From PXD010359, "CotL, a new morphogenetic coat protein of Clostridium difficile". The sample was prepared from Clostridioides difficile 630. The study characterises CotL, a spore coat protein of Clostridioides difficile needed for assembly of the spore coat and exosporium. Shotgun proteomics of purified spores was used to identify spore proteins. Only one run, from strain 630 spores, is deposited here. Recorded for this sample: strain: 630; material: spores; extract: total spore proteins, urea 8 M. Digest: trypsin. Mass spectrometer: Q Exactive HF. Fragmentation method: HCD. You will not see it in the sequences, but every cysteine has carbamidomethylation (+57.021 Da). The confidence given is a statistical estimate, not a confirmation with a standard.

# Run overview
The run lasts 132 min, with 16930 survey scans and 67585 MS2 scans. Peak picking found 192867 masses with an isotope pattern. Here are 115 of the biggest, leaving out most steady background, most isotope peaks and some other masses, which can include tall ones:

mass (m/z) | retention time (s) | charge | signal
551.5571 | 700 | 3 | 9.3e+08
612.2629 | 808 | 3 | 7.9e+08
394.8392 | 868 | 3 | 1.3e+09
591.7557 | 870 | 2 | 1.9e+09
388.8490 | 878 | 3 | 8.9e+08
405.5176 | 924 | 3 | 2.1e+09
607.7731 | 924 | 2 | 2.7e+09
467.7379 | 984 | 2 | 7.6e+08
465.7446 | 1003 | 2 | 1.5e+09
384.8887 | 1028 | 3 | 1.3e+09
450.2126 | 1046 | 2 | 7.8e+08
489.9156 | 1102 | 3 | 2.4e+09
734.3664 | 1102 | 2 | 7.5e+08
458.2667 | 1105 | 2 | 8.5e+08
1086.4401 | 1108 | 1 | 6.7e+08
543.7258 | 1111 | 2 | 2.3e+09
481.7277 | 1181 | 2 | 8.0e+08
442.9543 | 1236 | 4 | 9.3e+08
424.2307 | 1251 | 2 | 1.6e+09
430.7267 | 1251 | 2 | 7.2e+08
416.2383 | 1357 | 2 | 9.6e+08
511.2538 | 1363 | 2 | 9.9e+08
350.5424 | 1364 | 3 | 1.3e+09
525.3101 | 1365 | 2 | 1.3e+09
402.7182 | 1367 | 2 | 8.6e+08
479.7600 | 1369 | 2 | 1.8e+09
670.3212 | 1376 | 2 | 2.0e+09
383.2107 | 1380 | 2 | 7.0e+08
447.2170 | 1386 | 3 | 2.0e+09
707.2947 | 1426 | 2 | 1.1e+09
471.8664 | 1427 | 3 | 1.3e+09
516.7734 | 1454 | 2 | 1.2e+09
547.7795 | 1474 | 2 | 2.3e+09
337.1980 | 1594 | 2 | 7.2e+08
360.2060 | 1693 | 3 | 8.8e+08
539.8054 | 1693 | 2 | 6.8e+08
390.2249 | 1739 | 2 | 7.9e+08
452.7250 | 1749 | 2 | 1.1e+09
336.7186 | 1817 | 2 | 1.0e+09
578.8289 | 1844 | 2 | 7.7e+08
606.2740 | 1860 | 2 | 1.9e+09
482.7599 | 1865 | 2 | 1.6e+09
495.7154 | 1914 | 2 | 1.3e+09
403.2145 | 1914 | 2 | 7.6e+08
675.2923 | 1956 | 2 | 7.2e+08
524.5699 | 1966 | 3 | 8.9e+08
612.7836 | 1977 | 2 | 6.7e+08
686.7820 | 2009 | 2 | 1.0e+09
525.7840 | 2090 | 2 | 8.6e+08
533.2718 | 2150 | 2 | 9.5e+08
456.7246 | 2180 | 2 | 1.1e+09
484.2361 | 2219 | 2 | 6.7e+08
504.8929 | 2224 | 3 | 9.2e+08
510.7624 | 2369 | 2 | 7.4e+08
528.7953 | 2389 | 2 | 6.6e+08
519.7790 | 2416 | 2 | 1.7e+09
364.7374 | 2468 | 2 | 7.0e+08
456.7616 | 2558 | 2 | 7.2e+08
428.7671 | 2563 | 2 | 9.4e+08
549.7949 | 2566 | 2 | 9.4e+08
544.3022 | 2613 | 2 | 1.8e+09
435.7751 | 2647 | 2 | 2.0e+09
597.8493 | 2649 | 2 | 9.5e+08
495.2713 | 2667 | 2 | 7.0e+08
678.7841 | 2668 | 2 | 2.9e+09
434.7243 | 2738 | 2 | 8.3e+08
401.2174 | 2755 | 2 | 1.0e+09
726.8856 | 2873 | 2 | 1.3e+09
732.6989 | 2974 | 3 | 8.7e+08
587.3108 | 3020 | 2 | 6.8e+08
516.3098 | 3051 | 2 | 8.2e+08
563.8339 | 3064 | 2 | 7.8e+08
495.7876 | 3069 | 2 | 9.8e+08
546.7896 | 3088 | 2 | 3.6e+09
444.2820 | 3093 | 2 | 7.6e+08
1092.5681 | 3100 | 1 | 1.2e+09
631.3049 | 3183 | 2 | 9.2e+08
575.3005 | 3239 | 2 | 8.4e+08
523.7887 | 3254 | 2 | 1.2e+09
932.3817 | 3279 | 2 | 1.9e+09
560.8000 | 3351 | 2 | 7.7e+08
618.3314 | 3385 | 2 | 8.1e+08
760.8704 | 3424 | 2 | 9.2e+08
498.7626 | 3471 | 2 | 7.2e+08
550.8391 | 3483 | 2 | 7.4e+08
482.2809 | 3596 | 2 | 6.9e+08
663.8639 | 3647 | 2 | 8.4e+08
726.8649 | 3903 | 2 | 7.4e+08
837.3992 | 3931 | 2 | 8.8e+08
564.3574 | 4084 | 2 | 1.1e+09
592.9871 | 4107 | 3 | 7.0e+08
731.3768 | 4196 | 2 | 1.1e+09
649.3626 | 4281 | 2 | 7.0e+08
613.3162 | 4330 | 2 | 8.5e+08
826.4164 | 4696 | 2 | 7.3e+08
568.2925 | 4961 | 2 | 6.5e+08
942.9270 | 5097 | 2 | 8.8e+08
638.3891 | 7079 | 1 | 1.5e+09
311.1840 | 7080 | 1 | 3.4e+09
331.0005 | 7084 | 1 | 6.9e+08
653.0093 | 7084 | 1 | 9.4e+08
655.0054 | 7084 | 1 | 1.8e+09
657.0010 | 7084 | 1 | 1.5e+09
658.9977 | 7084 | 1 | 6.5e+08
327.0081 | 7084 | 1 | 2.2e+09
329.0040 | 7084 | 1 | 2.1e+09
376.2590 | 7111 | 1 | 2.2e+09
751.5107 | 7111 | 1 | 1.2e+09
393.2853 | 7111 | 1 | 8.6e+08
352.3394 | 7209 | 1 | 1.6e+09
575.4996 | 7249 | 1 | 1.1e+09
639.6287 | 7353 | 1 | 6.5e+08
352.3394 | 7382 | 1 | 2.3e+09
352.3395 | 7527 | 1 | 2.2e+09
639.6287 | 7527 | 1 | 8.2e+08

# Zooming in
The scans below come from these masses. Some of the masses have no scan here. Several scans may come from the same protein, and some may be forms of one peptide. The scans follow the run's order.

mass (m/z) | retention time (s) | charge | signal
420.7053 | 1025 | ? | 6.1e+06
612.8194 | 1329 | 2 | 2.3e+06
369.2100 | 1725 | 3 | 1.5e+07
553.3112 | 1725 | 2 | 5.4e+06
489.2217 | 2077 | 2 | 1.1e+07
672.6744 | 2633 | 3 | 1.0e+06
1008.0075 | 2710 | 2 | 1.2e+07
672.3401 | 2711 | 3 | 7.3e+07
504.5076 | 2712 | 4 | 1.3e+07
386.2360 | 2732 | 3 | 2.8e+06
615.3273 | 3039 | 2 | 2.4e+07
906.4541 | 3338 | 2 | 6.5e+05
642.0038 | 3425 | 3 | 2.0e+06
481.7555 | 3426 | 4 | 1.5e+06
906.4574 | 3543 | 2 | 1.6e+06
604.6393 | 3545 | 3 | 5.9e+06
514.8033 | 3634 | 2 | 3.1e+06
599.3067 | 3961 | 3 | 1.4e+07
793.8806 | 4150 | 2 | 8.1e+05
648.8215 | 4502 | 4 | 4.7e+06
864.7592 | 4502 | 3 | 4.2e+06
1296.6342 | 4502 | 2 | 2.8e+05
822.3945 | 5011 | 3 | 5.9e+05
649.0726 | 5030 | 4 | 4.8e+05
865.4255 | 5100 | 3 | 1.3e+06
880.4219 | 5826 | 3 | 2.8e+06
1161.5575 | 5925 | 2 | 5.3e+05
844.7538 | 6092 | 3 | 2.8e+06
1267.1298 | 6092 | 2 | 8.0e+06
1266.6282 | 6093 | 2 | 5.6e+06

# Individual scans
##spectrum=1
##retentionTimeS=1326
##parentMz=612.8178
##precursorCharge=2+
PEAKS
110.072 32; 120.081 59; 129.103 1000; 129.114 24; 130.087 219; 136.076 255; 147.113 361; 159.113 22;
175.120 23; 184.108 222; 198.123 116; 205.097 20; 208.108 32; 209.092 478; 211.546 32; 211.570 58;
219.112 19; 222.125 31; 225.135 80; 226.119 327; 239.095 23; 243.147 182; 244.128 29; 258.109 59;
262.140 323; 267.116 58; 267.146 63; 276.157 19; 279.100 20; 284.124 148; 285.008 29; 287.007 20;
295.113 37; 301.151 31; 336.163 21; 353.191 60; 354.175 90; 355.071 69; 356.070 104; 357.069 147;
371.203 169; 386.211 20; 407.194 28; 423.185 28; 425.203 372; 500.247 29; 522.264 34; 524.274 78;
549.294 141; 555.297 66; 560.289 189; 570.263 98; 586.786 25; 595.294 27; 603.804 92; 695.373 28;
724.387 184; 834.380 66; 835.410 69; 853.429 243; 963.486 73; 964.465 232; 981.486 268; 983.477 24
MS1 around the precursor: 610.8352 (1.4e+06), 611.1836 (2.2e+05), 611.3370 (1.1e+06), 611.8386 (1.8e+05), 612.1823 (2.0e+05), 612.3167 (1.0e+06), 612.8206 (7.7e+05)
Ion assignments:
y(1)-H2O: 129.103
y(3): 425.203
y(1): 147.113
b(2)-NH3: 226.119
y(2): 262.140
y(8): 981.486
imm Y: 136.076
y(7): 853.429
y(8)-NH3: 964.465
y(1)-NH3: 130.087
y(6): 724.387
b(2): 243.147
b(3): 371.203
prec-NH3^2: 603.804
b(3)-NH3: 354.175
b(2)-H2O: 225.135
y(4): 524.274
y(8)-H2O: 963.486
y(7)-H2O: 835.410
y(9)^2: 555.297
b(3)-H2O: 353.191
int(QE): 258.109
y(2)-H2O: 244.128
b(4): 500.247
y(3)-H2O: 407.194
int(YD): 279.100
Peptide: NKQEISVYDK with an M+1 precursor [confident, 99%]
Protein: ATP/GTP-binding protein (CD630_32980, Q180E2)

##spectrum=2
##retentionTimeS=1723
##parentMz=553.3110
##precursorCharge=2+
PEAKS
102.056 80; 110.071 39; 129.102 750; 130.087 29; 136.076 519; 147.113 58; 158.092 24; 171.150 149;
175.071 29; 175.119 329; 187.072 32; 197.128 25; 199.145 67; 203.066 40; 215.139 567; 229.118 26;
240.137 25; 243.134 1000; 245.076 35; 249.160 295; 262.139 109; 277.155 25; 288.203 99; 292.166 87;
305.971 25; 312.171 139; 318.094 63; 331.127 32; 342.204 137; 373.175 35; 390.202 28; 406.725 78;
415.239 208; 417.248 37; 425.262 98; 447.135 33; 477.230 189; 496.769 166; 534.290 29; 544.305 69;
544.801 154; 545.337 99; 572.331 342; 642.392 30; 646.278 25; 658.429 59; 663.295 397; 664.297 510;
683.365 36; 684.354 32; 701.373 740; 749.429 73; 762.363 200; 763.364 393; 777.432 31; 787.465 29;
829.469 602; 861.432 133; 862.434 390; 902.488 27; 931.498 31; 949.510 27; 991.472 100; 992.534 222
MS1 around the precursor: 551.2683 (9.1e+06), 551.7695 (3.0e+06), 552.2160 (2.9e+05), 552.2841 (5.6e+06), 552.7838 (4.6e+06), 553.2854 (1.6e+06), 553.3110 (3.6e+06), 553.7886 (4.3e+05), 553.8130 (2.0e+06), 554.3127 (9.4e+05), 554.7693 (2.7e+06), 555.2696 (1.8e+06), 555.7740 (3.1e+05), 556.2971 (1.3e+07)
Ion assignments:
y(5): 701.373
y(6): 829.469
imm Y: 136.076
y(4): 572.331
y(1): 175.119
a(2): 249.160
y(7): 992.534
y(6)^2: 415.239
y(7)^2: 496.769
prec-NH3^2: 544.801
y(3): 425.262
imm E: 102.056
y(6)-NH3^2: 406.725
prec-H2O^2: 544.305
imm H: 110.071
y(5)-H2O: 683.365
y(5)-NH3: 684.354
b(7): 931.498
b(4): 534.290
int(EFL): 390.202
b(2): 277.155
y(1)-NH3: 158.092
Peptide: IYKEFLHR [confident, 99%]
Protein: ATP/GTP-binding protein (CD630_32980, Q180E2)

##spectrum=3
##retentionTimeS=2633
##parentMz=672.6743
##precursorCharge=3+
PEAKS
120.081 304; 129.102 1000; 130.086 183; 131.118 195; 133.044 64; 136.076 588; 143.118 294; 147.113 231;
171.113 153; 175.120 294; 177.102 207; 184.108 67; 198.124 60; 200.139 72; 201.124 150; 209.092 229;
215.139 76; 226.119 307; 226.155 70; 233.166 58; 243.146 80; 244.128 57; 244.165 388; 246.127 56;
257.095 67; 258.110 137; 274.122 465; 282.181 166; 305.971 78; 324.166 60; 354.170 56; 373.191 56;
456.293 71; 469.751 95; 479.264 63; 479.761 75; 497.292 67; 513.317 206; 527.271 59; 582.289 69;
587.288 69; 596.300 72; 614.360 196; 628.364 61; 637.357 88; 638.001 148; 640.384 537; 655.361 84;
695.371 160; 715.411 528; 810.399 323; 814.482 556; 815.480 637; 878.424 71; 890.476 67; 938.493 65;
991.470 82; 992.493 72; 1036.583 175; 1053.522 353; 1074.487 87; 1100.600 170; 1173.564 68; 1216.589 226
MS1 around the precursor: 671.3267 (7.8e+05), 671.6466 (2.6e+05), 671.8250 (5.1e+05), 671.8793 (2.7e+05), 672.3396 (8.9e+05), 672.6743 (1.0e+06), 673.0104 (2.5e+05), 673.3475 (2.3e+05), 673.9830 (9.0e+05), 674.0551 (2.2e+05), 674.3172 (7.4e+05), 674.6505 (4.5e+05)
Ion assignments:
y(1)-H2O: 129.102
imm Y: 136.076
y(9): 1053.522
y(7): 810.399
b(2)-NH3: 226.119
imm F: 120.081
y(1): 147.113
y(10): 1216.589
b(3)-H2O^2: 177.102
y(1)-NH3: 130.086
y(6): 695.371
y(8)^2: 469.751
b(2): 243.146
b(5)-NH3: 596.300
y(15)-NH3^2: 878.424
y(5): 582.289
y(8): 938.493
y(9)^2: 527.271
Peptide: NKQEISVYDKDISNSFK with an M+1 precursor [confident, 99%]
Protein: ATP/GTP-binding protein (CD630_32980, Q180E2)

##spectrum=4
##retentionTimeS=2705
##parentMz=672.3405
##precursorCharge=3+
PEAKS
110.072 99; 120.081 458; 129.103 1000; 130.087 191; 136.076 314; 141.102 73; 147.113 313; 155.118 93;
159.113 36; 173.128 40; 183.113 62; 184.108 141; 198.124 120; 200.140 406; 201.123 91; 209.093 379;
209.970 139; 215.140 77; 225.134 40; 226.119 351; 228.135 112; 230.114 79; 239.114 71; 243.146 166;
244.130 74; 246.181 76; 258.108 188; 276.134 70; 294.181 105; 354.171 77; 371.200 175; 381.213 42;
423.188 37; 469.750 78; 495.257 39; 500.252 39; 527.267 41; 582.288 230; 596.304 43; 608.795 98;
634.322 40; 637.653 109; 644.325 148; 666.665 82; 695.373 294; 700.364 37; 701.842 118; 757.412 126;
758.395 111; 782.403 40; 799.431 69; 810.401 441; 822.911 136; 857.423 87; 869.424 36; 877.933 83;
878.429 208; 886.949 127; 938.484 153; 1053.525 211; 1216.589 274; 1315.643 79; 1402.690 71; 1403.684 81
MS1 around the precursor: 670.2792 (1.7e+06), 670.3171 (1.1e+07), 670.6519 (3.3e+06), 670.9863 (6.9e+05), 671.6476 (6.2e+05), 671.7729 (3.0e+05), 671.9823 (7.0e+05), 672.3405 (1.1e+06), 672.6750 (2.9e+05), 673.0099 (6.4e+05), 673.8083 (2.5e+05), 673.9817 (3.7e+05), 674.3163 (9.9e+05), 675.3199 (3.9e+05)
Ion assignments:
y(1)-H2O: 129.103
imm F: 120.081
y(7): 810.401
b(2)-NH3: 226.119
imm Y: 136.076
y(1): 147.113
y(6): 695.373
y(10): 1216.589
y(5): 582.288
y(9): 1053.525
y(15)-NH3^2: 878.429
y(1)-NH3: 130.087
int(QE): 258.108
b(3): 371.200
b(2): 243.146
y(8): 938.484
y(14)^2: 822.911
y(15)^2: 886.949
y(12)^2: 701.842
y(13)^2: 758.395
y(2): 294.181
y(10)^2: 608.795
int(IS): 201.123
y(15)-H2O^2: 877.933
prec-NH3^3: 666.665
y(12) iso1: 1403.684
int(QE-CO): 230.114
y(11): 1315.643
y(8)^2: 469.750
int(DK): 244.130
y(12): 1402.690
b(7): 799.431
int(IS-H2O): 183.113
b(5)-NH3: 596.304
y(3): 381.213
y(9)^2: 527.267
int(IS-CO): 173.128
b(7)-NH3: 782.403
b(2)-H2O: 225.134
y(4): 495.257
b(4): 500.252
b(6): 700.364
Peptide: NKQEISVYDKDISNSFK [confident, 99%]
Protein: ATP/GTP-binding protein (CD630_32980, Q180E2)

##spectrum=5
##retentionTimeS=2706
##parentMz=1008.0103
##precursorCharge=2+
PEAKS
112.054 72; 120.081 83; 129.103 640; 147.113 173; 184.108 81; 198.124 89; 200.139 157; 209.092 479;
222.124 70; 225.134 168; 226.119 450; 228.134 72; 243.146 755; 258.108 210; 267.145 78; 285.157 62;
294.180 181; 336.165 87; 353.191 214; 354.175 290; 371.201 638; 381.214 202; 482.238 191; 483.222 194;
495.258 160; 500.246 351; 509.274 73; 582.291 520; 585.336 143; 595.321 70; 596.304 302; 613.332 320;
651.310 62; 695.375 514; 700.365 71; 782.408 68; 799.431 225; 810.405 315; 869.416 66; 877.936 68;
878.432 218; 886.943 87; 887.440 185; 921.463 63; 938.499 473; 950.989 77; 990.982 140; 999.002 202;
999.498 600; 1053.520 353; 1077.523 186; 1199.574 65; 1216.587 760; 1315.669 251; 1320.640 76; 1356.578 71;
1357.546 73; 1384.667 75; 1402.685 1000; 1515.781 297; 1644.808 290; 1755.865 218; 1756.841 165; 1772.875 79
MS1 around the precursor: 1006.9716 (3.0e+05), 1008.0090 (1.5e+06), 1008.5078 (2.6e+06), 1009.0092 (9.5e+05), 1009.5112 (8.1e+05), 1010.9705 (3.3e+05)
The same neutral mass as scan 4, in a different charge state and at about the same time. Shared peaks include that scan's y(6), y(7), y(8), y(9), y(10), y(11), y(12) and y(15)^2.
Ion assignments:
y(12): 1402.685
y(10): 1216.587
b(2): 243.146
y(1)-H2O: 129.103
b(3): 371.201
prec-NH3^2: 999.498
y(5): 582.291
y(6): 695.375
y(8): 938.499
b(2)-NH3: 226.119
y(9): 1053.520
b(4): 500.246
b(5): 613.332
y(7): 810.405
b(5)-NH3: 596.304
y(13): 1515.781
b(3)-NH3: 354.175
y(14): 1644.808
y(11): 1315.669
b(7): 799.431
y(15)-NH3^2: 878.432
y(15)-NH3: 1755.865
b(3)-H2O: 353.191
int(QE): 258.108
prec-H2O^2: 999.002
y(3): 381.214
b(4)-NH3: 483.222
b(4)-H2O: 482.238
b(9): 1077.523
y(15)^2 iso1: 887.440
y(2): 294.180
y(1): 147.113
b(2)-H2O: 225.134
y(4): 495.258
a(5): 585.336
y(15)^2: 886.943
imm F: 120.081
y(15): 1772.875
y(16)^2: 950.989
b(11): 1320.640
y(12)-H2O: 1384.667
b(6): 700.365
b(5)-H2O: 595.321
b(7)-NH3: 782.408
y(15)-H2O^2: 877.936
y(10)-NH3: 1199.574
y(8)-NH3: 921.463
Peptide: NKQEISVYDKDISNSFK [confident, 99%]
Protein: ATP/GTP-binding protein (CD630_32980, Q180E2)

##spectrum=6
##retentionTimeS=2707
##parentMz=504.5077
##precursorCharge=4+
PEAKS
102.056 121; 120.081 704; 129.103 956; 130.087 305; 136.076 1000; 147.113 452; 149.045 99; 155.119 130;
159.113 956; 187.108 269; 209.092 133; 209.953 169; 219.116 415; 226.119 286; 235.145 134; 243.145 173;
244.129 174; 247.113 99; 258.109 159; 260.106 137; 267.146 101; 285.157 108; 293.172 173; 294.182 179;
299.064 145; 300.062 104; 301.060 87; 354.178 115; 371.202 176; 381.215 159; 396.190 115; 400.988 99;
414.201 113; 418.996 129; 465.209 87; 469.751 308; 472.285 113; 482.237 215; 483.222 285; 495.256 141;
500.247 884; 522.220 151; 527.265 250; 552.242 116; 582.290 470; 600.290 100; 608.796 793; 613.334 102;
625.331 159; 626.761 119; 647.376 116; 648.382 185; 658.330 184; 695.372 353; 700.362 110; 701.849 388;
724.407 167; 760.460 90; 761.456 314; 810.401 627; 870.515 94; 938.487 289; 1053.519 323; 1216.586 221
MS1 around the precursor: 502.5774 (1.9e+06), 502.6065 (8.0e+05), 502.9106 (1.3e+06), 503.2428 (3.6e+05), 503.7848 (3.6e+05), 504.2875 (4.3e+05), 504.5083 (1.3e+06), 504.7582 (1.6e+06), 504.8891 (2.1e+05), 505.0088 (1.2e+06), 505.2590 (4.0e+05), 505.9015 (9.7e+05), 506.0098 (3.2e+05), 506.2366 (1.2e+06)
The same neutral mass as scan 4, in a different charge state and at about the same time. Shared peaks include that scan's y(7), y(8), y(8)^2, y(9), y(9)^2, y(10), y(10)^2 and y(12)^2.
Ion assignments:
imm Y: 136.076
y(1)-H2O: 129.103
int(SV-CO): 159.113
b(4): 500.247
y(10)^2: 608.796
imm F: 120.081
y(7): 810.401
y(5): 582.290
y(1): 147.113
y(12)^2: 701.849
y(6): 695.372
y(9): 1053.519
y(8)^2: 469.751
y(1)-NH3: 130.087
y(8): 938.487
b(2)-NH3: 226.119
b(4)-NH3: 483.222
int(SV): 187.108
y(9)^2: 527.265
y(10): 1216.586
b(4)-H2O: 482.237
y(11)^2: 658.330
y(2): 294.182
b(3): 371.202
int(DK): 244.129
b(2): 243.145
y(3): 381.215
int(QE): 258.109
int(YDKD): 522.220
y(4): 495.256
imm E: 102.056
b(3)-NH3: 354.178
b(6): 700.362
b(5): 613.334
Peptide: NKQEISVYDKDISNSFK [confident, 99%]
Protein: ATP/GTP-binding protein (CD630_32980, Q180E2)

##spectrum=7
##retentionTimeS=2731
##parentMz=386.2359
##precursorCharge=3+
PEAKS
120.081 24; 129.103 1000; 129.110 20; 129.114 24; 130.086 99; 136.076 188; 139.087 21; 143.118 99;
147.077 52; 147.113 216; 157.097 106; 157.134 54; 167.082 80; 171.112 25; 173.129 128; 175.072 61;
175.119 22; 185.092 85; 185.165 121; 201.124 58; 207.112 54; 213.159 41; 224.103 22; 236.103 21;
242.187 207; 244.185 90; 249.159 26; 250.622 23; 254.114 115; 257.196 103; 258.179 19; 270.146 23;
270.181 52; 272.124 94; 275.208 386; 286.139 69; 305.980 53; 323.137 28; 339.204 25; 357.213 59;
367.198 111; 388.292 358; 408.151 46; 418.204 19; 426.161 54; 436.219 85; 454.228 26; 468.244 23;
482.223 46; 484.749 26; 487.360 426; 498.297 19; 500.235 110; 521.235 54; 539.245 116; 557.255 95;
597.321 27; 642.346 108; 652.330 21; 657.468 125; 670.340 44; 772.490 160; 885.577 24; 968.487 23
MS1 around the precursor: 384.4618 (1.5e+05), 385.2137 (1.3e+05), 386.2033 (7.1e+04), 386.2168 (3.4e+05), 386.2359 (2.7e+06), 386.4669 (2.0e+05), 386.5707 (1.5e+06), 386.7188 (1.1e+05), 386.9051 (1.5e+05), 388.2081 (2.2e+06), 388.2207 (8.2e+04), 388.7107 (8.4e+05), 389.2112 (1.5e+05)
Ion assignments:
y(1)-H2O: 129.103
y(4): 487.360
y(2): 275.208
y(3): 388.292
y(1): 147.113
int(IK): 242.187
y(7): 772.490
int(SL-CO): 173.129
y(6): 657.468
int(LV-CO): 185.165
b(6)-H2O: 539.245
b(3)-H2O: 254.114
b(4)-H2O: 367.198
b(5): 500.235
a(7): 642.346
a(2): 157.097
y(2)-H2O: 257.196
y(1)-NH3: 130.086
int(GL-CO): 143.118
b(6): 557.255
b(3): 272.124
y(4)^2: 244.185
b(2): 185.092
b(2)-H2O: 167.082
int(LDG): 286.139
int(SS): 175.072
int(SL): 201.124
int(SS-CO): 147.077
int(GLV): 270.181
b(5)-H2O: 482.223
b(7): 670.340
int(LV): 213.159
int(GL): 171.112
y(8): 885.577
b(7)-H2O: 652.330
y(2)-NH3: 258.179
Peptide: PSSLDGLVIKK [confident, 99%]
Protein: ATP/GTP-binding protein (CD630_32980, Q180E2)

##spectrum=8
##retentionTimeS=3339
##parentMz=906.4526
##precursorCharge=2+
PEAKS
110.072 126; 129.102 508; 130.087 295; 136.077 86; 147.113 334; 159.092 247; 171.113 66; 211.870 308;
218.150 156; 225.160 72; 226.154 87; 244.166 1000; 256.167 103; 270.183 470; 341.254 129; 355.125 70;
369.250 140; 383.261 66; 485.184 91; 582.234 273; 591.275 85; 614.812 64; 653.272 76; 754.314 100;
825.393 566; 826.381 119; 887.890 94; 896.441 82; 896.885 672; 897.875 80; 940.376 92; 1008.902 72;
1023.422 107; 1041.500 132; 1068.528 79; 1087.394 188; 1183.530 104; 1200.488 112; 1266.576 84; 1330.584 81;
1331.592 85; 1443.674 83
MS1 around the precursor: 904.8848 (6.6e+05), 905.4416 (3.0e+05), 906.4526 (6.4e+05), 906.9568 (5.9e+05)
Ion assignments:
y(2): 244.166
y(7): 825.393
y(1)-H2O: 129.102
b(3): 270.183
y(1): 147.113
y(1)-NH3: 130.087
int(PHTMD): 582.234
b(4): 369.250
a(4): 341.254
imm H: 110.072
y(11): 1183.530
int(GVV): 256.167
int(HTMD): 485.184
y(2)-H2O: 226.154
y(12) iso1: 1331.592
y(5): 591.275
y(12)-CH4SO: 1266.576
y(13): 1443.674
y(8): 896.441
y(12): 1330.584
y(10): 1068.528
b(2): 171.113
Peptide: LGVVLM(ox)DATAPHTMDPK [confident, 99%]
Protein: ATP/GTP-binding protein (CD630_32980, Q180E2)

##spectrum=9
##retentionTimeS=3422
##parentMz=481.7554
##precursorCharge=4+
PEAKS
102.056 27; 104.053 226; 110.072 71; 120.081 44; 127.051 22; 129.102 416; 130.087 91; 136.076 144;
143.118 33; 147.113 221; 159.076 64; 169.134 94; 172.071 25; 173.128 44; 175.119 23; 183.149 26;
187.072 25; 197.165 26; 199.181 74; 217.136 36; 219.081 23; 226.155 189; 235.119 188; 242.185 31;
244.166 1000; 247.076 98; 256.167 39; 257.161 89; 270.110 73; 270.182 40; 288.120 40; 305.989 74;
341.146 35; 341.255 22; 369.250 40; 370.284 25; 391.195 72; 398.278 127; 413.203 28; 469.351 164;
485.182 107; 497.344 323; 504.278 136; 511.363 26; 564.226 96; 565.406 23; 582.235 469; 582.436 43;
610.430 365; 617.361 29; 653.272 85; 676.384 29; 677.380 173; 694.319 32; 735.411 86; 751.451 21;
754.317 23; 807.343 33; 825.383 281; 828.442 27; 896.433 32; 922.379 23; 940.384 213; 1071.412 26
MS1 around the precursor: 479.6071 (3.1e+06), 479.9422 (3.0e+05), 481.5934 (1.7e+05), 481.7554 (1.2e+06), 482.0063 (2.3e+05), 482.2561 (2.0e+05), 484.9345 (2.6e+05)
Compared with scan 8, this peptide measures about 112.10 Da heavier. Recurring here: scan 8's y(1), y(2), y(7) and y(8).
Ion assignments:
y(2): 244.166
int(PHTMD): 582.235
y(1)-H2O: 129.102
b(6): 610.430
b(5): 497.344
y(7): 825.383
imm M: 104.053
y(1): 147.113
y(2)-H2O: 226.155
int(PH): 235.119
a(5): 469.351
b(4): 398.278
int(HTMD): 485.182
int(MD): 247.076
y(1)-NH3: 130.087
int(DAT-H2O): 270.110
imm H: 110.072
int(DA-CO): 159.076
a(6): 582.436
int(LGVV): 369.250
int(LGV): 270.182
int(DAT): 288.120
int(GVV): 256.167
y(8): 896.433
b(2): 242.185
y(7)^2: 413.203
a(4): 370.284
int(DA): 187.072
int(MD-CO): 219.081
Peptide: KLGVVLMDATAPHTMDPK [fairly confident, 90%]
Protein: ATP/GTP-binding protein (CD630_32980, Q180E2)

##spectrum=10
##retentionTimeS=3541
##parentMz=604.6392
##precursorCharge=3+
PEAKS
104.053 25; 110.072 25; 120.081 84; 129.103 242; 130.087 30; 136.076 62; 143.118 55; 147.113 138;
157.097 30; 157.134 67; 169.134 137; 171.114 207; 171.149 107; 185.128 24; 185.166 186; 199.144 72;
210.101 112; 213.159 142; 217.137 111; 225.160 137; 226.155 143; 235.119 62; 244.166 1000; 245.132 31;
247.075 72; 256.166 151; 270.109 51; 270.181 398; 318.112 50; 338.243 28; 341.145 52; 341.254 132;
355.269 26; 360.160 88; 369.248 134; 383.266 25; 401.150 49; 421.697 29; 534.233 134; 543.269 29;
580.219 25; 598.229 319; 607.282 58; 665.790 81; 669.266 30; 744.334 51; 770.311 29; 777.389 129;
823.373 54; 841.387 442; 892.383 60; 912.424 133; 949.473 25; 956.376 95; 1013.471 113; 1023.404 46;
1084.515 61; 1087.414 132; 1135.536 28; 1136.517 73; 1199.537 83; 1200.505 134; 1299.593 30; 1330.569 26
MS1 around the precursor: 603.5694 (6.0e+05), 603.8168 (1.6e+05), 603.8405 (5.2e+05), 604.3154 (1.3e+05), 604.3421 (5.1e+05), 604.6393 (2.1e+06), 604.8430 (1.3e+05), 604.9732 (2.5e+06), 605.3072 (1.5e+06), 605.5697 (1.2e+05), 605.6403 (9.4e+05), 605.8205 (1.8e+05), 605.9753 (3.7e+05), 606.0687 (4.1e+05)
The same neutral mass as scan 8, at another charge, but 3 min later. A modification may sit on another residue here, which would move the fragments between the two sites. The peaks in common include that scan's b(2), b(3), b(4), y(1), y(2) and y(12).
Ion assignments:
y(2): 244.166
y(7): 841.387
b(3): 270.181
int(PHTM(ox)D): 598.229
y(1)-H2O: 129.103
b(2): 171.114
int(VL-CO): 185.166
int(GVV): 256.166
y(2)-H2O: 226.155
int(VL): 213.159
y(1): 147.113
b(4): 369.248
y(8): 912.424
a(4): 341.254
y(7)-CH4SO: 777.389
y(9): 1013.471
int(LM-CO): 217.137
int(VV-CO): 171.149
int(LMD): 360.160
y(11): 1199.537
y(12)^2: 665.790
int(VV): 199.144
int(MD): 247.075
int(PH): 235.119
y(10): 1084.515
y(5): 607.282
a(2): 143.118
y(7)-H2O: 823.373
y(6): 744.334
int(MDA): 318.112
int(LM): 245.132
y(1)-NH3: 130.087
int(GV): 157.097
y(11)-CH4SO: 1135.536
y(12): 1330.569
y(9)-CH4SO: 949.473
imm M: 104.053
imm H: 110.072
Peptide: LGVVLMDATAPHTM(ox)DPK [confident, 99%]
Protein: ATP/GTP-binding protein (CD630_32980, Q180E2)

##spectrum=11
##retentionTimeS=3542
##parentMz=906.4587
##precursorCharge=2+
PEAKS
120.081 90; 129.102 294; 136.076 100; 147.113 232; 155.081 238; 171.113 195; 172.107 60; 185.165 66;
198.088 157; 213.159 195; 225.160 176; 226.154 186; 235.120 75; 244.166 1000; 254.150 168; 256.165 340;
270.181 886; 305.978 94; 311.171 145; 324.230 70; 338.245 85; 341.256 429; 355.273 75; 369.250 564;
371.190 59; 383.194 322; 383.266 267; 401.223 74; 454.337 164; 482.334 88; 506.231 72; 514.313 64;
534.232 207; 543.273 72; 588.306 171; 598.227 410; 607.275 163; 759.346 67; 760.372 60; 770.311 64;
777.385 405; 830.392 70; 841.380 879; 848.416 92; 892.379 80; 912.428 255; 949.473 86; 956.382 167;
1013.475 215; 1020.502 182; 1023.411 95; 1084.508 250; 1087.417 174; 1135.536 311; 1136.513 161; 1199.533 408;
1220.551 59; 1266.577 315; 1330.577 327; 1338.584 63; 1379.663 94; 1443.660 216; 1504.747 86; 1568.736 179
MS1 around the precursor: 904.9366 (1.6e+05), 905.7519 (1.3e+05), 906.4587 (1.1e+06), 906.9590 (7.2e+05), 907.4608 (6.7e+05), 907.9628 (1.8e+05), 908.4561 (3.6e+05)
Same neutral mass as scan 10, at another charge and at about the same time. Recurring here: scan 10's y(2), y(5), y(7), y(8), y(9), y(10), y(11) and y(12).
Ion assignments:
y(2): 244.166
b(3): 270.181
y(7): 841.380
b(4): 369.250
a(4): 341.256
int(PHTM(ox)D): 598.227
y(11): 1199.533
y(7)-CH4SO: 777.385
int(GVV): 256.165
y(12): 1330.577
y(12)-CH4SO: 1266.577
y(11)-CH4SO: 1135.536
y(1)-H2O: 129.102
y(8): 912.428
y(10): 1084.508
y(1): 147.113
y(13): 1443.660
y(9): 1013.475
b(2): 171.113
int(VL): 213.159
y(2)-H2O: 226.154
b(15): 1568.736
a(5): 454.337
y(5): 607.275
y(13)-CH4SO: 1379.663
b(5): 482.334
b(15)-CH4SO: 1504.747
y(9)-CH4SO: 949.473
int(PH): 235.120
y(4): 506.231
int(VL-CO): 185.165
Peptide: LGVVLMDATAPHTM(ox)DPK [confident, 99%]
Protein: ATP/GTP-binding protein (CD630_32980, Q180E2)

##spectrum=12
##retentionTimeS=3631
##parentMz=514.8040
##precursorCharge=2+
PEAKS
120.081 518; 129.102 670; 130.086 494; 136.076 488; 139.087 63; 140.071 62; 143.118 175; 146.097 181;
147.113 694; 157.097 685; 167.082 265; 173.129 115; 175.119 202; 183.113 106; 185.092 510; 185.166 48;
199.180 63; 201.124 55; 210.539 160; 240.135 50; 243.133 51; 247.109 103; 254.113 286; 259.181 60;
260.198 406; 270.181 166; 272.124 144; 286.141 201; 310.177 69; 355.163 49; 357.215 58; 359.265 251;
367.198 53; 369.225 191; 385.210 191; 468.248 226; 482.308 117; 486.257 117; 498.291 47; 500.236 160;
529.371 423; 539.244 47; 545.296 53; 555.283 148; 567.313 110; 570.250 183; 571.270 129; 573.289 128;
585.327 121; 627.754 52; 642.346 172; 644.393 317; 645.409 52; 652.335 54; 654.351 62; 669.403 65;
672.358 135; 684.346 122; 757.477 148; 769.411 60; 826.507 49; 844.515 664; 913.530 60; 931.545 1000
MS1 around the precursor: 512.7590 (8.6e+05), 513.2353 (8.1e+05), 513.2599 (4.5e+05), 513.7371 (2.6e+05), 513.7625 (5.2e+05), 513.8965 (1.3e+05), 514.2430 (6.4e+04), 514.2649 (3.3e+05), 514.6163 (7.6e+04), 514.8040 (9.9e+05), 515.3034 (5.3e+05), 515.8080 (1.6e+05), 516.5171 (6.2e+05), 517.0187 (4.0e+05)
Against scan 7, this peptide measures about 128.09 Da lighter. Recurring here: that scan's b(2), b(3), b(5) and y(1). Moved by the same mass: that scan's y(3) to 260.198 (y(2) here), y(4) to 359.265 (y(3) here), y(6) to 529.371 (y(5) here), y(7) to 644.393 (y(6) here), y(8) to 757.477 (y(7) here).
Ion assignments:
y(9): 931.545
y(1): 147.113
a(2): 157.097
y(1)-H2O: 129.102
y(8): 844.515
b(2): 185.092
y(1)-NH3: 130.086
y(5): 529.371
y(2): 260.198
y(6): 644.393
b(3)-H2O: 254.113
b(2)-H2O: 167.082
y(3): 359.265
int(LDG): 286.141
b(4): 385.210
int(GLV): 270.181
b(5): 500.236
y(7): 757.477
b(3): 272.124
int(SL-CO): 173.129
int(SL-H2O): 183.113
b(8): 769.411
y(9)-H2O: 913.530
a(4): 357.215
int(SL): 201.124
b(7)-H2O: 652.335
b(4)-H2O: 367.198
y(8)-H2O: 826.507
b(6)-H2O: 539.244
Peptide: PSSLDGLVIK [confident, 99%]
Protein: ATP/GTP-binding protein (CD630_32980, Q180E2)

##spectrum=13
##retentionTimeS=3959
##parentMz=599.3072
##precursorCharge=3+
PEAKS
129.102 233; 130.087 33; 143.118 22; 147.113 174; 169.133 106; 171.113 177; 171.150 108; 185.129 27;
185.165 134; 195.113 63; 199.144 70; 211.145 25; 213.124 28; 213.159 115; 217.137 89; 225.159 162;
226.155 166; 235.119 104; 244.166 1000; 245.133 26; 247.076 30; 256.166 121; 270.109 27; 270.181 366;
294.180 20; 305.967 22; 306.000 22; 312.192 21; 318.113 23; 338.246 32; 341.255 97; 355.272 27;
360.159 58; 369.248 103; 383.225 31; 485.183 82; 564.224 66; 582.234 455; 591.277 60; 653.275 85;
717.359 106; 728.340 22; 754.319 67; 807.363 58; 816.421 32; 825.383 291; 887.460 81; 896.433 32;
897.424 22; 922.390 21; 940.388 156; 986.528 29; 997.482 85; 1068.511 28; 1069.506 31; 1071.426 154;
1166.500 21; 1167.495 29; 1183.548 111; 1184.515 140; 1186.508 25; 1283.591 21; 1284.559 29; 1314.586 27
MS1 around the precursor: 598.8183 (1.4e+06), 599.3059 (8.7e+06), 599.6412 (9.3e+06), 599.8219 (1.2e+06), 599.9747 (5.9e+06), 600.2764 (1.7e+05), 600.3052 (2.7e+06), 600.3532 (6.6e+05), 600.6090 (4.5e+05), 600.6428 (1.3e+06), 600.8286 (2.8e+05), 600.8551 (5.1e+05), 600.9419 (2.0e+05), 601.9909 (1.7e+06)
Against scan 8, the neutral mass is about 15.99 Da lighter. Shared peaks include that scan's b(4), y(1), y(2), y(5), y(7), y(8), y(10) and y(11). Shifted by that mass: that scan's y(12) to 1314.586.
Ion assignments:
y(2): 244.166
int(PHTMD): 582.234
b(3): 270.181
y(7): 825.383
y(1)-H2O: 129.102
b(2): 171.113
y(1): 147.113
y(2)-H2O: 226.155
int(VL-CO): 185.165
int(GVV): 256.166
int(VL): 213.159
y(11): 1183.548
int(VV-CO): 171.150
int(PH): 235.119
b(4): 369.248
a(4): 341.255
int(LM-CO): 217.137
y(9): 997.482
int(HTMD): 485.183
int(VV): 199.144
y(5): 591.277
int(LMD): 360.159
y(1)-NH3: 130.087
y(8): 896.433
y(10) iso1: 1069.506
int(MD): 247.076
y(11)-NH3 iso1: 1167.495
y(10): 1068.511
y(12): 1314.586
int(LM): 245.133
int(MDA): 318.113
y(6): 728.340
a(2): 143.118
y(11)-NH3: 1166.500
Peptide: LGVVLMDATAPHTMDPK [confident, 99%]
Protein: ATP/GTP-binding protein (CD630_32980, Q180E2)

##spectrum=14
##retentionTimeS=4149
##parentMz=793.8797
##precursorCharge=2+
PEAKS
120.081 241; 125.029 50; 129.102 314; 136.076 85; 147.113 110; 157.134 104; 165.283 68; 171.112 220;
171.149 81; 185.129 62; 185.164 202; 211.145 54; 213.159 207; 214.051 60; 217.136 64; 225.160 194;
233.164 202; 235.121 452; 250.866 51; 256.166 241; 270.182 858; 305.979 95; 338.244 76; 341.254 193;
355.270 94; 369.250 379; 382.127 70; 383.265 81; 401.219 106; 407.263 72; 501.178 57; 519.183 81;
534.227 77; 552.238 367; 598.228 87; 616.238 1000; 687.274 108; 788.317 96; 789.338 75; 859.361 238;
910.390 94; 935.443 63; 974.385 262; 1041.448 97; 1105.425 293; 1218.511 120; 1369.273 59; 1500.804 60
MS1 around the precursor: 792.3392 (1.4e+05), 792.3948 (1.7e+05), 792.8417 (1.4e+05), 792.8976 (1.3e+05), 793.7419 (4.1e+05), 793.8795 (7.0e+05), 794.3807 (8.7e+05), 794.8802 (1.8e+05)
Compared with scan 8, this peptide measures about 225.15 Da lighter. Shared peaks include scan 8's b(2), b(3) and b(4). Shifted by that mass: that scan's y(12) to 1105.425 (y(10) here), y(13) to 1218.511 (y(11) here).
Ion assignments:
y(5): 616.238
b(3): 270.182
b(4): 369.250
y(5)-CH4SO: 552.238
y(10): 1105.425
y(9): 974.385
int(GVV): 256.166
y(8): 859.361
b(2): 171.112
int(VL): 213.159
int(VL-CO): 185.164
a(4): 341.254
y(11): 1218.511
y(6): 687.274
y(7): 788.317
y(9)-CH4SO: 910.390
y(5)-H2O: 598.228
y(4): 519.183
y(3): 382.127
y(4)-H2O: 501.178
Peptide: LGVVLMDATAPHTM(ox)D [confident, 99%]
Protein: ATP/GTP-binding protein (CD630_32980, Q180E2)

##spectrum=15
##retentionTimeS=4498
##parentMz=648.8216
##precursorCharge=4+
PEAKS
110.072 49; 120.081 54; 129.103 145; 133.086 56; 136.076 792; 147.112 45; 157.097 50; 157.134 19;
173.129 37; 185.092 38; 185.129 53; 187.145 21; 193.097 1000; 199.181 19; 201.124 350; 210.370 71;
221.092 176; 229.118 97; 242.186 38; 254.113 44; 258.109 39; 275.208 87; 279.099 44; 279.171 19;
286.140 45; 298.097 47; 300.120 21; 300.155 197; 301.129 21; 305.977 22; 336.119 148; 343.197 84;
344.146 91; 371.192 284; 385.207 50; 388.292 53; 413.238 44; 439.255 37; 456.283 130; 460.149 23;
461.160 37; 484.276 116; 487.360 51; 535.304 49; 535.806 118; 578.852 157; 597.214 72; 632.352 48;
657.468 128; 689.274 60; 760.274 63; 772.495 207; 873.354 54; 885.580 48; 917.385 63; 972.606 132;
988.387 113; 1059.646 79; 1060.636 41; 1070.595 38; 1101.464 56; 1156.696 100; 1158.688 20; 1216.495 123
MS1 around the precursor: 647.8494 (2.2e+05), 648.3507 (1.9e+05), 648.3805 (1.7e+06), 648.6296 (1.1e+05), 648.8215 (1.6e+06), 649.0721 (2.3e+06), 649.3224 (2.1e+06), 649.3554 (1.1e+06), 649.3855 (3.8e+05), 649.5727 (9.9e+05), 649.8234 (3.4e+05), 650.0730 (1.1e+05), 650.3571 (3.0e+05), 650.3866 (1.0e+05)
Against scan 7, the neutral mass is about 1435.57 Da heavier. Recurring here: scan 7's y(1), y(2), y(3), y(4), y(6), y(7) and y(8).
Ion assignments:
a(2): 193.097
imm Y: 136.076
int(SL): 201.124
y(7): 772.495
b(2): 221.092
y(11)^2: 578.852
b(3): 336.119
y(1)-H2O: 129.103
y(9): 972.606
y(6): 657.468
y(11): 1156.696
int(DI): 229.118
int(DID): 344.146
y(2): 275.208
y(10): 1059.646
y(3): 388.292
y(4): 487.360
int(PSSL): 385.207
int(PS-CO): 157.097
imm H: 110.072
y(8): 885.580
int(HC): 298.097
y(1): 147.112
int(LDG): 286.140
int(YD): 279.099
int(IK): 242.186
int(PS): 185.092
int(SL-CO): 173.129
int(YHC): 461.160
int(CPSD): 460.149
int(PSD): 300.120
int(YH): 301.129
Peptide: GYDIDLYHCPSDPSSLDGLVIKK [confident, 99%]
Protein: ATP/GTP-binding protein (CD630_32980, Q180E2)

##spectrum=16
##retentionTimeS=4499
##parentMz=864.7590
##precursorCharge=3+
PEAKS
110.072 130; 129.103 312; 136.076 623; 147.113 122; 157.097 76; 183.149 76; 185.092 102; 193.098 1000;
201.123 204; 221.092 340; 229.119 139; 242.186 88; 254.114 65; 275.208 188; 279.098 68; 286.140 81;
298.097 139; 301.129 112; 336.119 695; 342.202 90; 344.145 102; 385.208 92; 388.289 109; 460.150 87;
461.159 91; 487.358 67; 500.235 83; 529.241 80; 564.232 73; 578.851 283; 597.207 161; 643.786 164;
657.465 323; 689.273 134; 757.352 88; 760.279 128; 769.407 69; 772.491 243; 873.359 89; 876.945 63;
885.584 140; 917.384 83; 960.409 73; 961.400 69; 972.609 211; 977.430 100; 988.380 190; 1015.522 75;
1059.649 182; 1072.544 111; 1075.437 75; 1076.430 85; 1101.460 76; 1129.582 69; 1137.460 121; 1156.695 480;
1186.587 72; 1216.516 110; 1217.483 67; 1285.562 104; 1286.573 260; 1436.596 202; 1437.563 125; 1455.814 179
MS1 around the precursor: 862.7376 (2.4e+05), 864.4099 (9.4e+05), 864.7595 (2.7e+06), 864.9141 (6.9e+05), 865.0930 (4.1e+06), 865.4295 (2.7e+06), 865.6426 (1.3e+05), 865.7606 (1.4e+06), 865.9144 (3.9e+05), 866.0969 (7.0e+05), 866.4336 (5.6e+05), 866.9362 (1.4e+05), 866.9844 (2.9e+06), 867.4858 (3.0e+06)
The same neutral mass as scan 15, in a different charge state and at about the same time. The peaks in common include that scan's y(4), y(6), y(7), y(8), y(9), y(10), y(11) and y(11)^2.
Ion assignments:
a(2): 193.098
b(3): 336.119
imm Y: 136.076
y(11): 1156.695
b(2): 221.092
y(6): 657.465
y(1)-H2O: 129.103
y(11)^2: 578.851
y(7): 772.491
y(9): 972.609
int(SL): 201.123
b(12): 1436.596
y(2): 275.208
y(10): 1059.649
y(14): 1455.814
y(8): 885.584
int(HC): 298.097
imm H: 110.072
y(1): 147.113
b(9): 1137.460
int(YH): 301.129
y(19)^2: 1072.544
b(10)-H2O: 1216.516
y(3): 388.289
int(PS): 185.092
int(DID): 344.145
b(8): 977.430
int(PSSL): 385.208
int(YHC): 461.159
int(IK): 242.186
int(CPSD): 460.150
int(PSSLD): 500.235
int(LDG): 286.140
int(DLYH): 529.241
int(PS-CO): 157.097
b(5): 564.232
y(21)^2: 1186.587
int(YD): 279.098
y(4): 487.358
y(16)^2: 876.945
Peptide: GYDIDLYHCPSDPSSLDGLVIKK [confident, 99%]
Protein: ATP/GTP-binding protein (CD630_32980, Q180E2)
Probable co-eluting peptide: IDLTPIDGDVMDMHR (2+), giving b(2) 229.119, b(3) 342.202, y(8) 960.409, y(9) 1075.437, y(11) 1285.562

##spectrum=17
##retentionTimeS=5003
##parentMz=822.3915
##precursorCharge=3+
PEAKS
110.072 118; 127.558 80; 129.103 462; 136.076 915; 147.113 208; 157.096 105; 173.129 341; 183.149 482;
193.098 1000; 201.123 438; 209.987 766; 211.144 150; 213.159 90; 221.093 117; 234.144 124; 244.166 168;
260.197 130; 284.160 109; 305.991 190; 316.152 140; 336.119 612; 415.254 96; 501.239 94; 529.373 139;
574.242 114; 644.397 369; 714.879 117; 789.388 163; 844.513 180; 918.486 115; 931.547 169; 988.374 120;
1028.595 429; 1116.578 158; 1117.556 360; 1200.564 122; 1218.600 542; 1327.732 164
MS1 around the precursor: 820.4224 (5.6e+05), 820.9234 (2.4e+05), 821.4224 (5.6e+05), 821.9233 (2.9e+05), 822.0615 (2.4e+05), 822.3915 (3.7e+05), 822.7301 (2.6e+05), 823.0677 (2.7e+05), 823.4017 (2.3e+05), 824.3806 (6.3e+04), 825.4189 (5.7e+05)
Ion assignments:
a(2): 193.098
imm Y: 136.076
b(3): 336.119
y(1)-H2O: 129.103
int(SL): 201.123
y(10): 1028.595
y(6): 644.397
int(SL-CO): 173.129
y(1): 147.113
y(8): 844.513
y(9): 931.547
int(SLD): 316.152
y(5): 529.373
y(2): 260.197
imm H: 110.072
b(2): 221.093
int(LYHC): 574.242
int(LV): 213.159
Peptide: GYDIDLYHCPSDPSSLDGLVIK with an M+1 precursor [fairly confident, 90%]
Protein: ATP/GTP-binding protein (CD630_32980, Q180E2)

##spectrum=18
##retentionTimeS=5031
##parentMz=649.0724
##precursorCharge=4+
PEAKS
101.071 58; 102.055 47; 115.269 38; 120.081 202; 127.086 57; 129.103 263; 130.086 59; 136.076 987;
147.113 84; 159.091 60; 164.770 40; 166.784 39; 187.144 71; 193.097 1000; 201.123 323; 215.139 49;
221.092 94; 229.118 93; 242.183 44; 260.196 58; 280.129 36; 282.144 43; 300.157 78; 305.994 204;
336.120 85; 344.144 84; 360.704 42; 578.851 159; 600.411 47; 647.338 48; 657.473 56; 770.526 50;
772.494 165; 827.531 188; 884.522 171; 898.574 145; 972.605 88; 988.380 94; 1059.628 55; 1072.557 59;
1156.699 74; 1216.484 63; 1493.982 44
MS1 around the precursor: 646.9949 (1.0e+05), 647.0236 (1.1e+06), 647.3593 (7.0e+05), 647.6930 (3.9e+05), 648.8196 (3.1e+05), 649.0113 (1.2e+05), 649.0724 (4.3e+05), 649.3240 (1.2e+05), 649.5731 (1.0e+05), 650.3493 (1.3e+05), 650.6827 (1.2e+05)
Ion assignments:
a(2): 193.097
imm Y: 136.076
int(SL): 201.123
y(1)-H2O: 129.103
y(7): 772.494
y(11)^2: 578.851
b(2): 221.092
int(DI): 229.118
y(9): 972.605
b(3): 336.120
y(1): 147.113
int(DID): 344.144
y(11): 1156.699
y(19)^2: 1072.557
y(1)-NH3: 130.086
y(6): 657.473
y(10): 1059.628
Peptide: GYDIDLYHCPSDPSSLDGLVIKK with an M+1 precursor [fairly confident, 90%]
Protein: ATP/GTP-binding protein (CD630_32980, Q180E2)

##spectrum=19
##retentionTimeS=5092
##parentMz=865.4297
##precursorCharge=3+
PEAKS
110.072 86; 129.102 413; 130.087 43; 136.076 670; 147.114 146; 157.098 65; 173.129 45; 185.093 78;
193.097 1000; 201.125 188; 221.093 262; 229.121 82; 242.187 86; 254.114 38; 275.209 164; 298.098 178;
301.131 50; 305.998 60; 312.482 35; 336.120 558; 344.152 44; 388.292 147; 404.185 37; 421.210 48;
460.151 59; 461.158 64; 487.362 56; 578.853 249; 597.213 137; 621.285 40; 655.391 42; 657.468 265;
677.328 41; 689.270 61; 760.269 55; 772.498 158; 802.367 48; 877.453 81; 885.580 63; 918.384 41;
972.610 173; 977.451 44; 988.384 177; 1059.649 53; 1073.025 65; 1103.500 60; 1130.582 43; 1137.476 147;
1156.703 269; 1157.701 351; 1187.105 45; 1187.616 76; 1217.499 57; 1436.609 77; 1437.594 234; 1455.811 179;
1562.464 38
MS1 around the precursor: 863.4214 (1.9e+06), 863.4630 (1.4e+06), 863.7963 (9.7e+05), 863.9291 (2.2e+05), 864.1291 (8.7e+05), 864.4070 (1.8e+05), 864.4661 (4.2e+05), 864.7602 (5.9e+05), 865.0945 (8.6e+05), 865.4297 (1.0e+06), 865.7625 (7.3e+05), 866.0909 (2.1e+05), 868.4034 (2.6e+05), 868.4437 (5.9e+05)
Ion assignments:
a(2): 193.097
imm Y: 136.076
b(3): 336.120
y(1)-H2O: 129.102
y(11) iso1: 1157.701
y(11): 1156.703
y(6): 657.468
b(2): 221.093
y(11)^2: 578.853
int(SL): 201.125
y(14): 1455.811
int(HC): 298.098
y(9): 972.610
y(2): 275.209
y(7): 772.498
y(3): 388.292
b(9): 1137.476
y(1): 147.114
imm H: 110.072
int(IK): 242.187
int(DI): 229.121
int(PS): 185.093
int(PS-CO): 157.098
y(8): 885.580
int(CPSD): 460.151
y(4): 487.362
y(10): 1059.649
int(YH): 301.131
int(SL-CO): 173.129
b(8): 977.451
y(1)-NH3: 130.087
Peptide: GYDIDLYHCPSDPSSLDGLVIKK with an M+2 precursor [confident, 99%]
Protein: ATP/GTP-binding protein (CD630_32980, Q180E2)

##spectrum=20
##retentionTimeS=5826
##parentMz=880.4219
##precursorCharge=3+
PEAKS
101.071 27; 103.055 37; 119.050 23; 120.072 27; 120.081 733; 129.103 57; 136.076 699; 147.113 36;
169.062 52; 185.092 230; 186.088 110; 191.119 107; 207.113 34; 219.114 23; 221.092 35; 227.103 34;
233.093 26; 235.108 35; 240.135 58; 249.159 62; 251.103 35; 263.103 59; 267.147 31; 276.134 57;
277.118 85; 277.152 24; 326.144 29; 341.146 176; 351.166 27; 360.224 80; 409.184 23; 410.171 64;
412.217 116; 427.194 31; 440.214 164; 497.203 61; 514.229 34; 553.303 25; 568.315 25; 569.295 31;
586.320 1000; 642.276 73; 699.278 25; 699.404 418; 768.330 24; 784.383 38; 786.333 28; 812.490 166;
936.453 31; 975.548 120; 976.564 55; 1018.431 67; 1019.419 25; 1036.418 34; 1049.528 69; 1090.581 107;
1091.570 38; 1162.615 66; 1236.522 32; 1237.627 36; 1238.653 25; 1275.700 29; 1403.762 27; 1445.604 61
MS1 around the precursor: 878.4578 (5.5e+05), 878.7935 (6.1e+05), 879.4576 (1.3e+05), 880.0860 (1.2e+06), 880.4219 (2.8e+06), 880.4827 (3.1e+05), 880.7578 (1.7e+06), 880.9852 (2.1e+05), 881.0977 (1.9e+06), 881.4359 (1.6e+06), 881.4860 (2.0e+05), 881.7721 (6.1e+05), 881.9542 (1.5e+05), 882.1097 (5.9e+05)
Ion assignments:
y(5): 586.320
imm F: 120.081
imm Y: 136.076
y(6): 699.404
int(PEN): 341.146
y(7): 812.490
int(PENV): 440.214
y(8): 975.548
int(QG): 186.088
a(2): 191.119
y(9): 1090.581
y(3): 360.224
int(FFD): 410.171
int(SFFD): 497.203
int(FD): 263.103
y(1)-H2O: 129.103
y(1): 147.113
int(SY): 251.103
int(SF): 235.108
int(PE): 227.103
int(SF-CO): 207.113
int(PGGNTS): 514.229
b(13)-H2O: 1236.522
y(5)-NH3: 569.295
int(PGGNT): 427.194
int(PGGN): 326.144
imm Q: 101.071
int(SY-H2O): 233.093
y(5)-H2O: 568.315
b(2): 219.114
Peptide: AFPGGNTSQGSYSFFDYIIPENVK with an M+1 precursor [fairly confident, 90%]
Protein: ATP/GTP-binding protein (CD630_32980, Q180E2)

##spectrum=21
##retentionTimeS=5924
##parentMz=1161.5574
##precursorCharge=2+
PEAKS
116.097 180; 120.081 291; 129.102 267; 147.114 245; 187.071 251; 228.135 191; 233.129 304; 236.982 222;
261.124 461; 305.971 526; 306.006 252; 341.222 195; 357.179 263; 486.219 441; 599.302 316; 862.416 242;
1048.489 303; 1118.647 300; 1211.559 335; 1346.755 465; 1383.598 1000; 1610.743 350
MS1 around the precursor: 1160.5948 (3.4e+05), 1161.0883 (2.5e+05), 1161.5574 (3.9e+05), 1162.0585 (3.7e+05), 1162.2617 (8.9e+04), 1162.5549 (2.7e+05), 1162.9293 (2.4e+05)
Ion assignments:
y(11): 1383.598
b(5): 486.219
y(13): 1610.743
y(9): 1211.559
b(6): 599.302
y(8): 1048.489
y(1)-H2O: 129.102
b(4): 357.179
y(1): 147.114
y(7): 862.416
int(IN): 228.135
Peptide: GALDEIINLGDYWNTEELEK [fairly confident, 90%]
Protein: ATP/GTP-binding protein (CD630_32980, Q180E2)

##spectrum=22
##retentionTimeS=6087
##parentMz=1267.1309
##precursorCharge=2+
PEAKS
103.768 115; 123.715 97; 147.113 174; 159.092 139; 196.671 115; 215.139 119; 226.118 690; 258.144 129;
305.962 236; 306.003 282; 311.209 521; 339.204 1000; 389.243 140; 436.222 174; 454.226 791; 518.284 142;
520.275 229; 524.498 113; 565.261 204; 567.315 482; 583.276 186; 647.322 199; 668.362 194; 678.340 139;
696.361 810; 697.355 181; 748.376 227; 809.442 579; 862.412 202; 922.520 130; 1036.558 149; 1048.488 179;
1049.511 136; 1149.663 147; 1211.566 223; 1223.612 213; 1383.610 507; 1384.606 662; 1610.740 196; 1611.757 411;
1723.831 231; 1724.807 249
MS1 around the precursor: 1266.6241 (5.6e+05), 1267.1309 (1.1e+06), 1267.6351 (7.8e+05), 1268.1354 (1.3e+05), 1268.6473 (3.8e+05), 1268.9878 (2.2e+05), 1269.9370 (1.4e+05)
Ion assignments:
b(4): 339.204
b(7): 696.361
int(PGA): 226.118
y(11) iso1: 1384.606
b(8): 809.442
a(4): 311.209
y(11): 1383.610
b(6): 567.315
y(14): 1723.831
y(6): 748.376
y(9): 1211.566
y(7): 862.412
y(5): 647.322
y(13): 1610.740
a(7): 668.362
int(PGALDE): 583.276
y(8): 1048.488
y(1): 147.113
b(10): 1036.558
b(11): 1149.663
y(4): 518.284
y(3): 389.243
b(7)-H2O: 678.340
imm W: 159.092
b(9): 922.520
y(2)-H2O: 258.144
Peptide: LPGALDEIINLGDYWNTEELEK with an M+1 precursor [confident, 99%]
Protein: ATP/GTP-binding protein (CD630_32980, Q180E2)

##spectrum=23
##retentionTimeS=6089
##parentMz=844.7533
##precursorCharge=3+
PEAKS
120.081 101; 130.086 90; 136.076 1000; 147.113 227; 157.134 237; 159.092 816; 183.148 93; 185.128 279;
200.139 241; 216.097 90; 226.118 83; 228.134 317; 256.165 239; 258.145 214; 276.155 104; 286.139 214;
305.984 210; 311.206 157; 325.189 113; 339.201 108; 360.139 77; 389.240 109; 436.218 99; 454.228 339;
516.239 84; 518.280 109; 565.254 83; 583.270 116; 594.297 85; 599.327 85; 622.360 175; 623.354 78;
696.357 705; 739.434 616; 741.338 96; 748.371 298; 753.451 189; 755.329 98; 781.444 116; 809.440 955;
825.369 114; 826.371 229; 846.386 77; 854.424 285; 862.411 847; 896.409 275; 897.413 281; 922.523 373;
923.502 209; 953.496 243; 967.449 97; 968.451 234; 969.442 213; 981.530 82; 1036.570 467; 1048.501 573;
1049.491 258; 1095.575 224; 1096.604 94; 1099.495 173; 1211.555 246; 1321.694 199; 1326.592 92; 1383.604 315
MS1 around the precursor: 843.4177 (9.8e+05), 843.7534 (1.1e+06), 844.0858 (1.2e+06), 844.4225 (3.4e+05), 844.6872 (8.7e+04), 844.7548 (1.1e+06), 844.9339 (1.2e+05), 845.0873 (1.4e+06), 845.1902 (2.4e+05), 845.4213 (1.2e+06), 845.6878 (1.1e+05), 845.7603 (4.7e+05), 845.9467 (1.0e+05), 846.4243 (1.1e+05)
Relative to scan 21, the neutral mass is about 210.14 Da heavier. The peaks in common include that scan's y(1), y(7), y(8), y(9) and y(11). Moved by the same mass: that scan's b(5) to 696.357 (b(7) here), b(6) to 809.440 (b(8) here).
Ion assignments:
imm Y: 136.076
b(8): 809.440
y(7): 862.411
imm W: 159.092
b(7): 696.357
y(8): 1048.501
b(10): 1036.570
b(9): 922.523
int(PGALD): 454.228
int(IN): 228.134
y(11): 1383.604
y(6): 748.371
int(AL): 185.128
y(9): 1211.555
int(IN-CO): 200.139
int(AL-CO): 157.134
y(1): 147.113
y(2)-H2O: 258.145
int(LGD): 286.139
b(13): 1321.694
a(4): 311.206
a(8): 781.444
int(PGALDE): 583.270
y(3): 389.240
y(4): 518.280
b(4): 339.201
y(2): 276.155
a(2): 183.148
y(10): 1326.592
y(1)-NH3: 130.086
int(NT): 216.097
y(8)-NH3^2: 516.239
int(PGA): 226.118
int(TEE): 360.139
Peptide: LPGALDEIINLGDYWNTEELEK [fairly confident, 95%]
Protein: ATP/GTP-binding protein (CD630_32980, Q180E2)

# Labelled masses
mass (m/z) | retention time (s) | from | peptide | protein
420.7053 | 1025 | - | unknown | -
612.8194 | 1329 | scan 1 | NKQEISVYDK with an M+1 precursor | ATP/GTP-binding protein (Q180E2)
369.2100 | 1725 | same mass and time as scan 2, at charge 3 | IYKEFLHR | ATP/GTP-binding protein (Q180E2)
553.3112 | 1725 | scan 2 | IYKEFLHR | ATP/GTP-binding protein (Q180E2)
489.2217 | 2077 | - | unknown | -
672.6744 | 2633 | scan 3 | NKQEISVYDKDISNSFK with an M+1 precursor | ATP/GTP-binding protein (Q180E2)
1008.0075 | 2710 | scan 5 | NKQEISVYDKDISNSFK | ATP/GTP-binding protein (Q180E2)
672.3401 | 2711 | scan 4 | NKQEISVYDKDISNSFK | ATP/GTP-binding protein (Q180E2)
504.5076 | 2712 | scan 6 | NKQEISVYDKDISNSFK | ATP/GTP-binding protein (Q180E2)
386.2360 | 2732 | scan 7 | PSSLDGLVIKK | ATP/GTP-binding protein (Q180E2)
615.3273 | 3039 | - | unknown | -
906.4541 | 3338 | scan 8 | LGVVLM(ox)DATAPHTMDPK | ATP/GTP-binding protein (Q180E2)
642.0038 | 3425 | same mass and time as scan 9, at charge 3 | KLGVVLMDATAPHTMDPK | ATP/GTP-binding protein (Q180E2)
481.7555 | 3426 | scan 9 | KLGVVLMDATAPHTMDPK | ATP/GTP-binding protein (Q180E2)
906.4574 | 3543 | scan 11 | LGVVLMDATAPHTM(ox)DPK | ATP/GTP-binding protein (Q180E2)
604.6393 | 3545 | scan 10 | LGVVLMDATAPHTM(ox)DPK | ATP/GTP-binding protein (Q180E2)
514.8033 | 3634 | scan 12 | PSSLDGLVIK | ATP/GTP-binding protein (Q180E2)
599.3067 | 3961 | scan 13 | LGVVLMDATAPHTMDPK | ATP/GTP-binding protein (Q180E2)
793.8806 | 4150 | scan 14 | LGVVLMDATAPHTM(ox)D | ATP/GTP-binding protein (Q180E2)
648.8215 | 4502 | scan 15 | GYDIDLYHCPSDPSSLDGLVIKK | ATP/GTP-binding protein (Q180E2)
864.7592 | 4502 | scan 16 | GYDIDLYHCPSDPSSLDGLVIKK | ATP/GTP-binding protein (Q180E2)
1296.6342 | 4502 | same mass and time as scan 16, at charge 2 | GYDIDLYHCPSDPSSLDGLVIKK | ATP/GTP-binding protein (Q180E2)
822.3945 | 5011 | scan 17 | GYDIDLYHCPSDPSSLDGLVIK with an M+1 precursor | ATP/GTP-binding protein (Q180E2)
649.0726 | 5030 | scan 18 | GYDIDLYHCPSDPSSLDGLVIKK with an M+1 precursor | ATP/GTP-binding protein (Q180E2)
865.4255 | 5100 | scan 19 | GYDIDLYHCPSDPSSLDGLVIKK with an M+2 precursor | ATP/GTP-binding protein (Q180E2)
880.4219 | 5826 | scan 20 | AFPGGNTSQGSYSFFDYIIPENVK with an M+1 precursor | ATP/GTP-binding protein (Q180E2)
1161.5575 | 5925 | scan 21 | GALDEIINLGDYWNTEELEK | ATP/GTP-binding protein (Q180E2)
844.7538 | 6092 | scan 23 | LPGALDEIINLGDYWNTEELEK | ATP/GTP-binding protein (Q180E2)
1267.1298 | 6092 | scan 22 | LPGALDEIINLGDYWNTEELEK with an M+1 precursor | ATP/GTP-binding protein (Q180E2)
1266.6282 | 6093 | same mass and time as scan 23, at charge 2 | LPGALDEIINLGDYWNTEELEK | ATP/GTP-binding protein (Q180E2)

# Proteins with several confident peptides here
- Scans 1, 2, 3, 4, 5, 6, 7, 8, 9, 10, 11, 12, 13, 14, 15, 16, 17, 18, 19, 20, 21, 22 and 23: 13 peptides of ATP/GTP-binding protein (CD630_32980, Q180E2). These scans cover residues 8-31 and 51-137 of its 359 residues.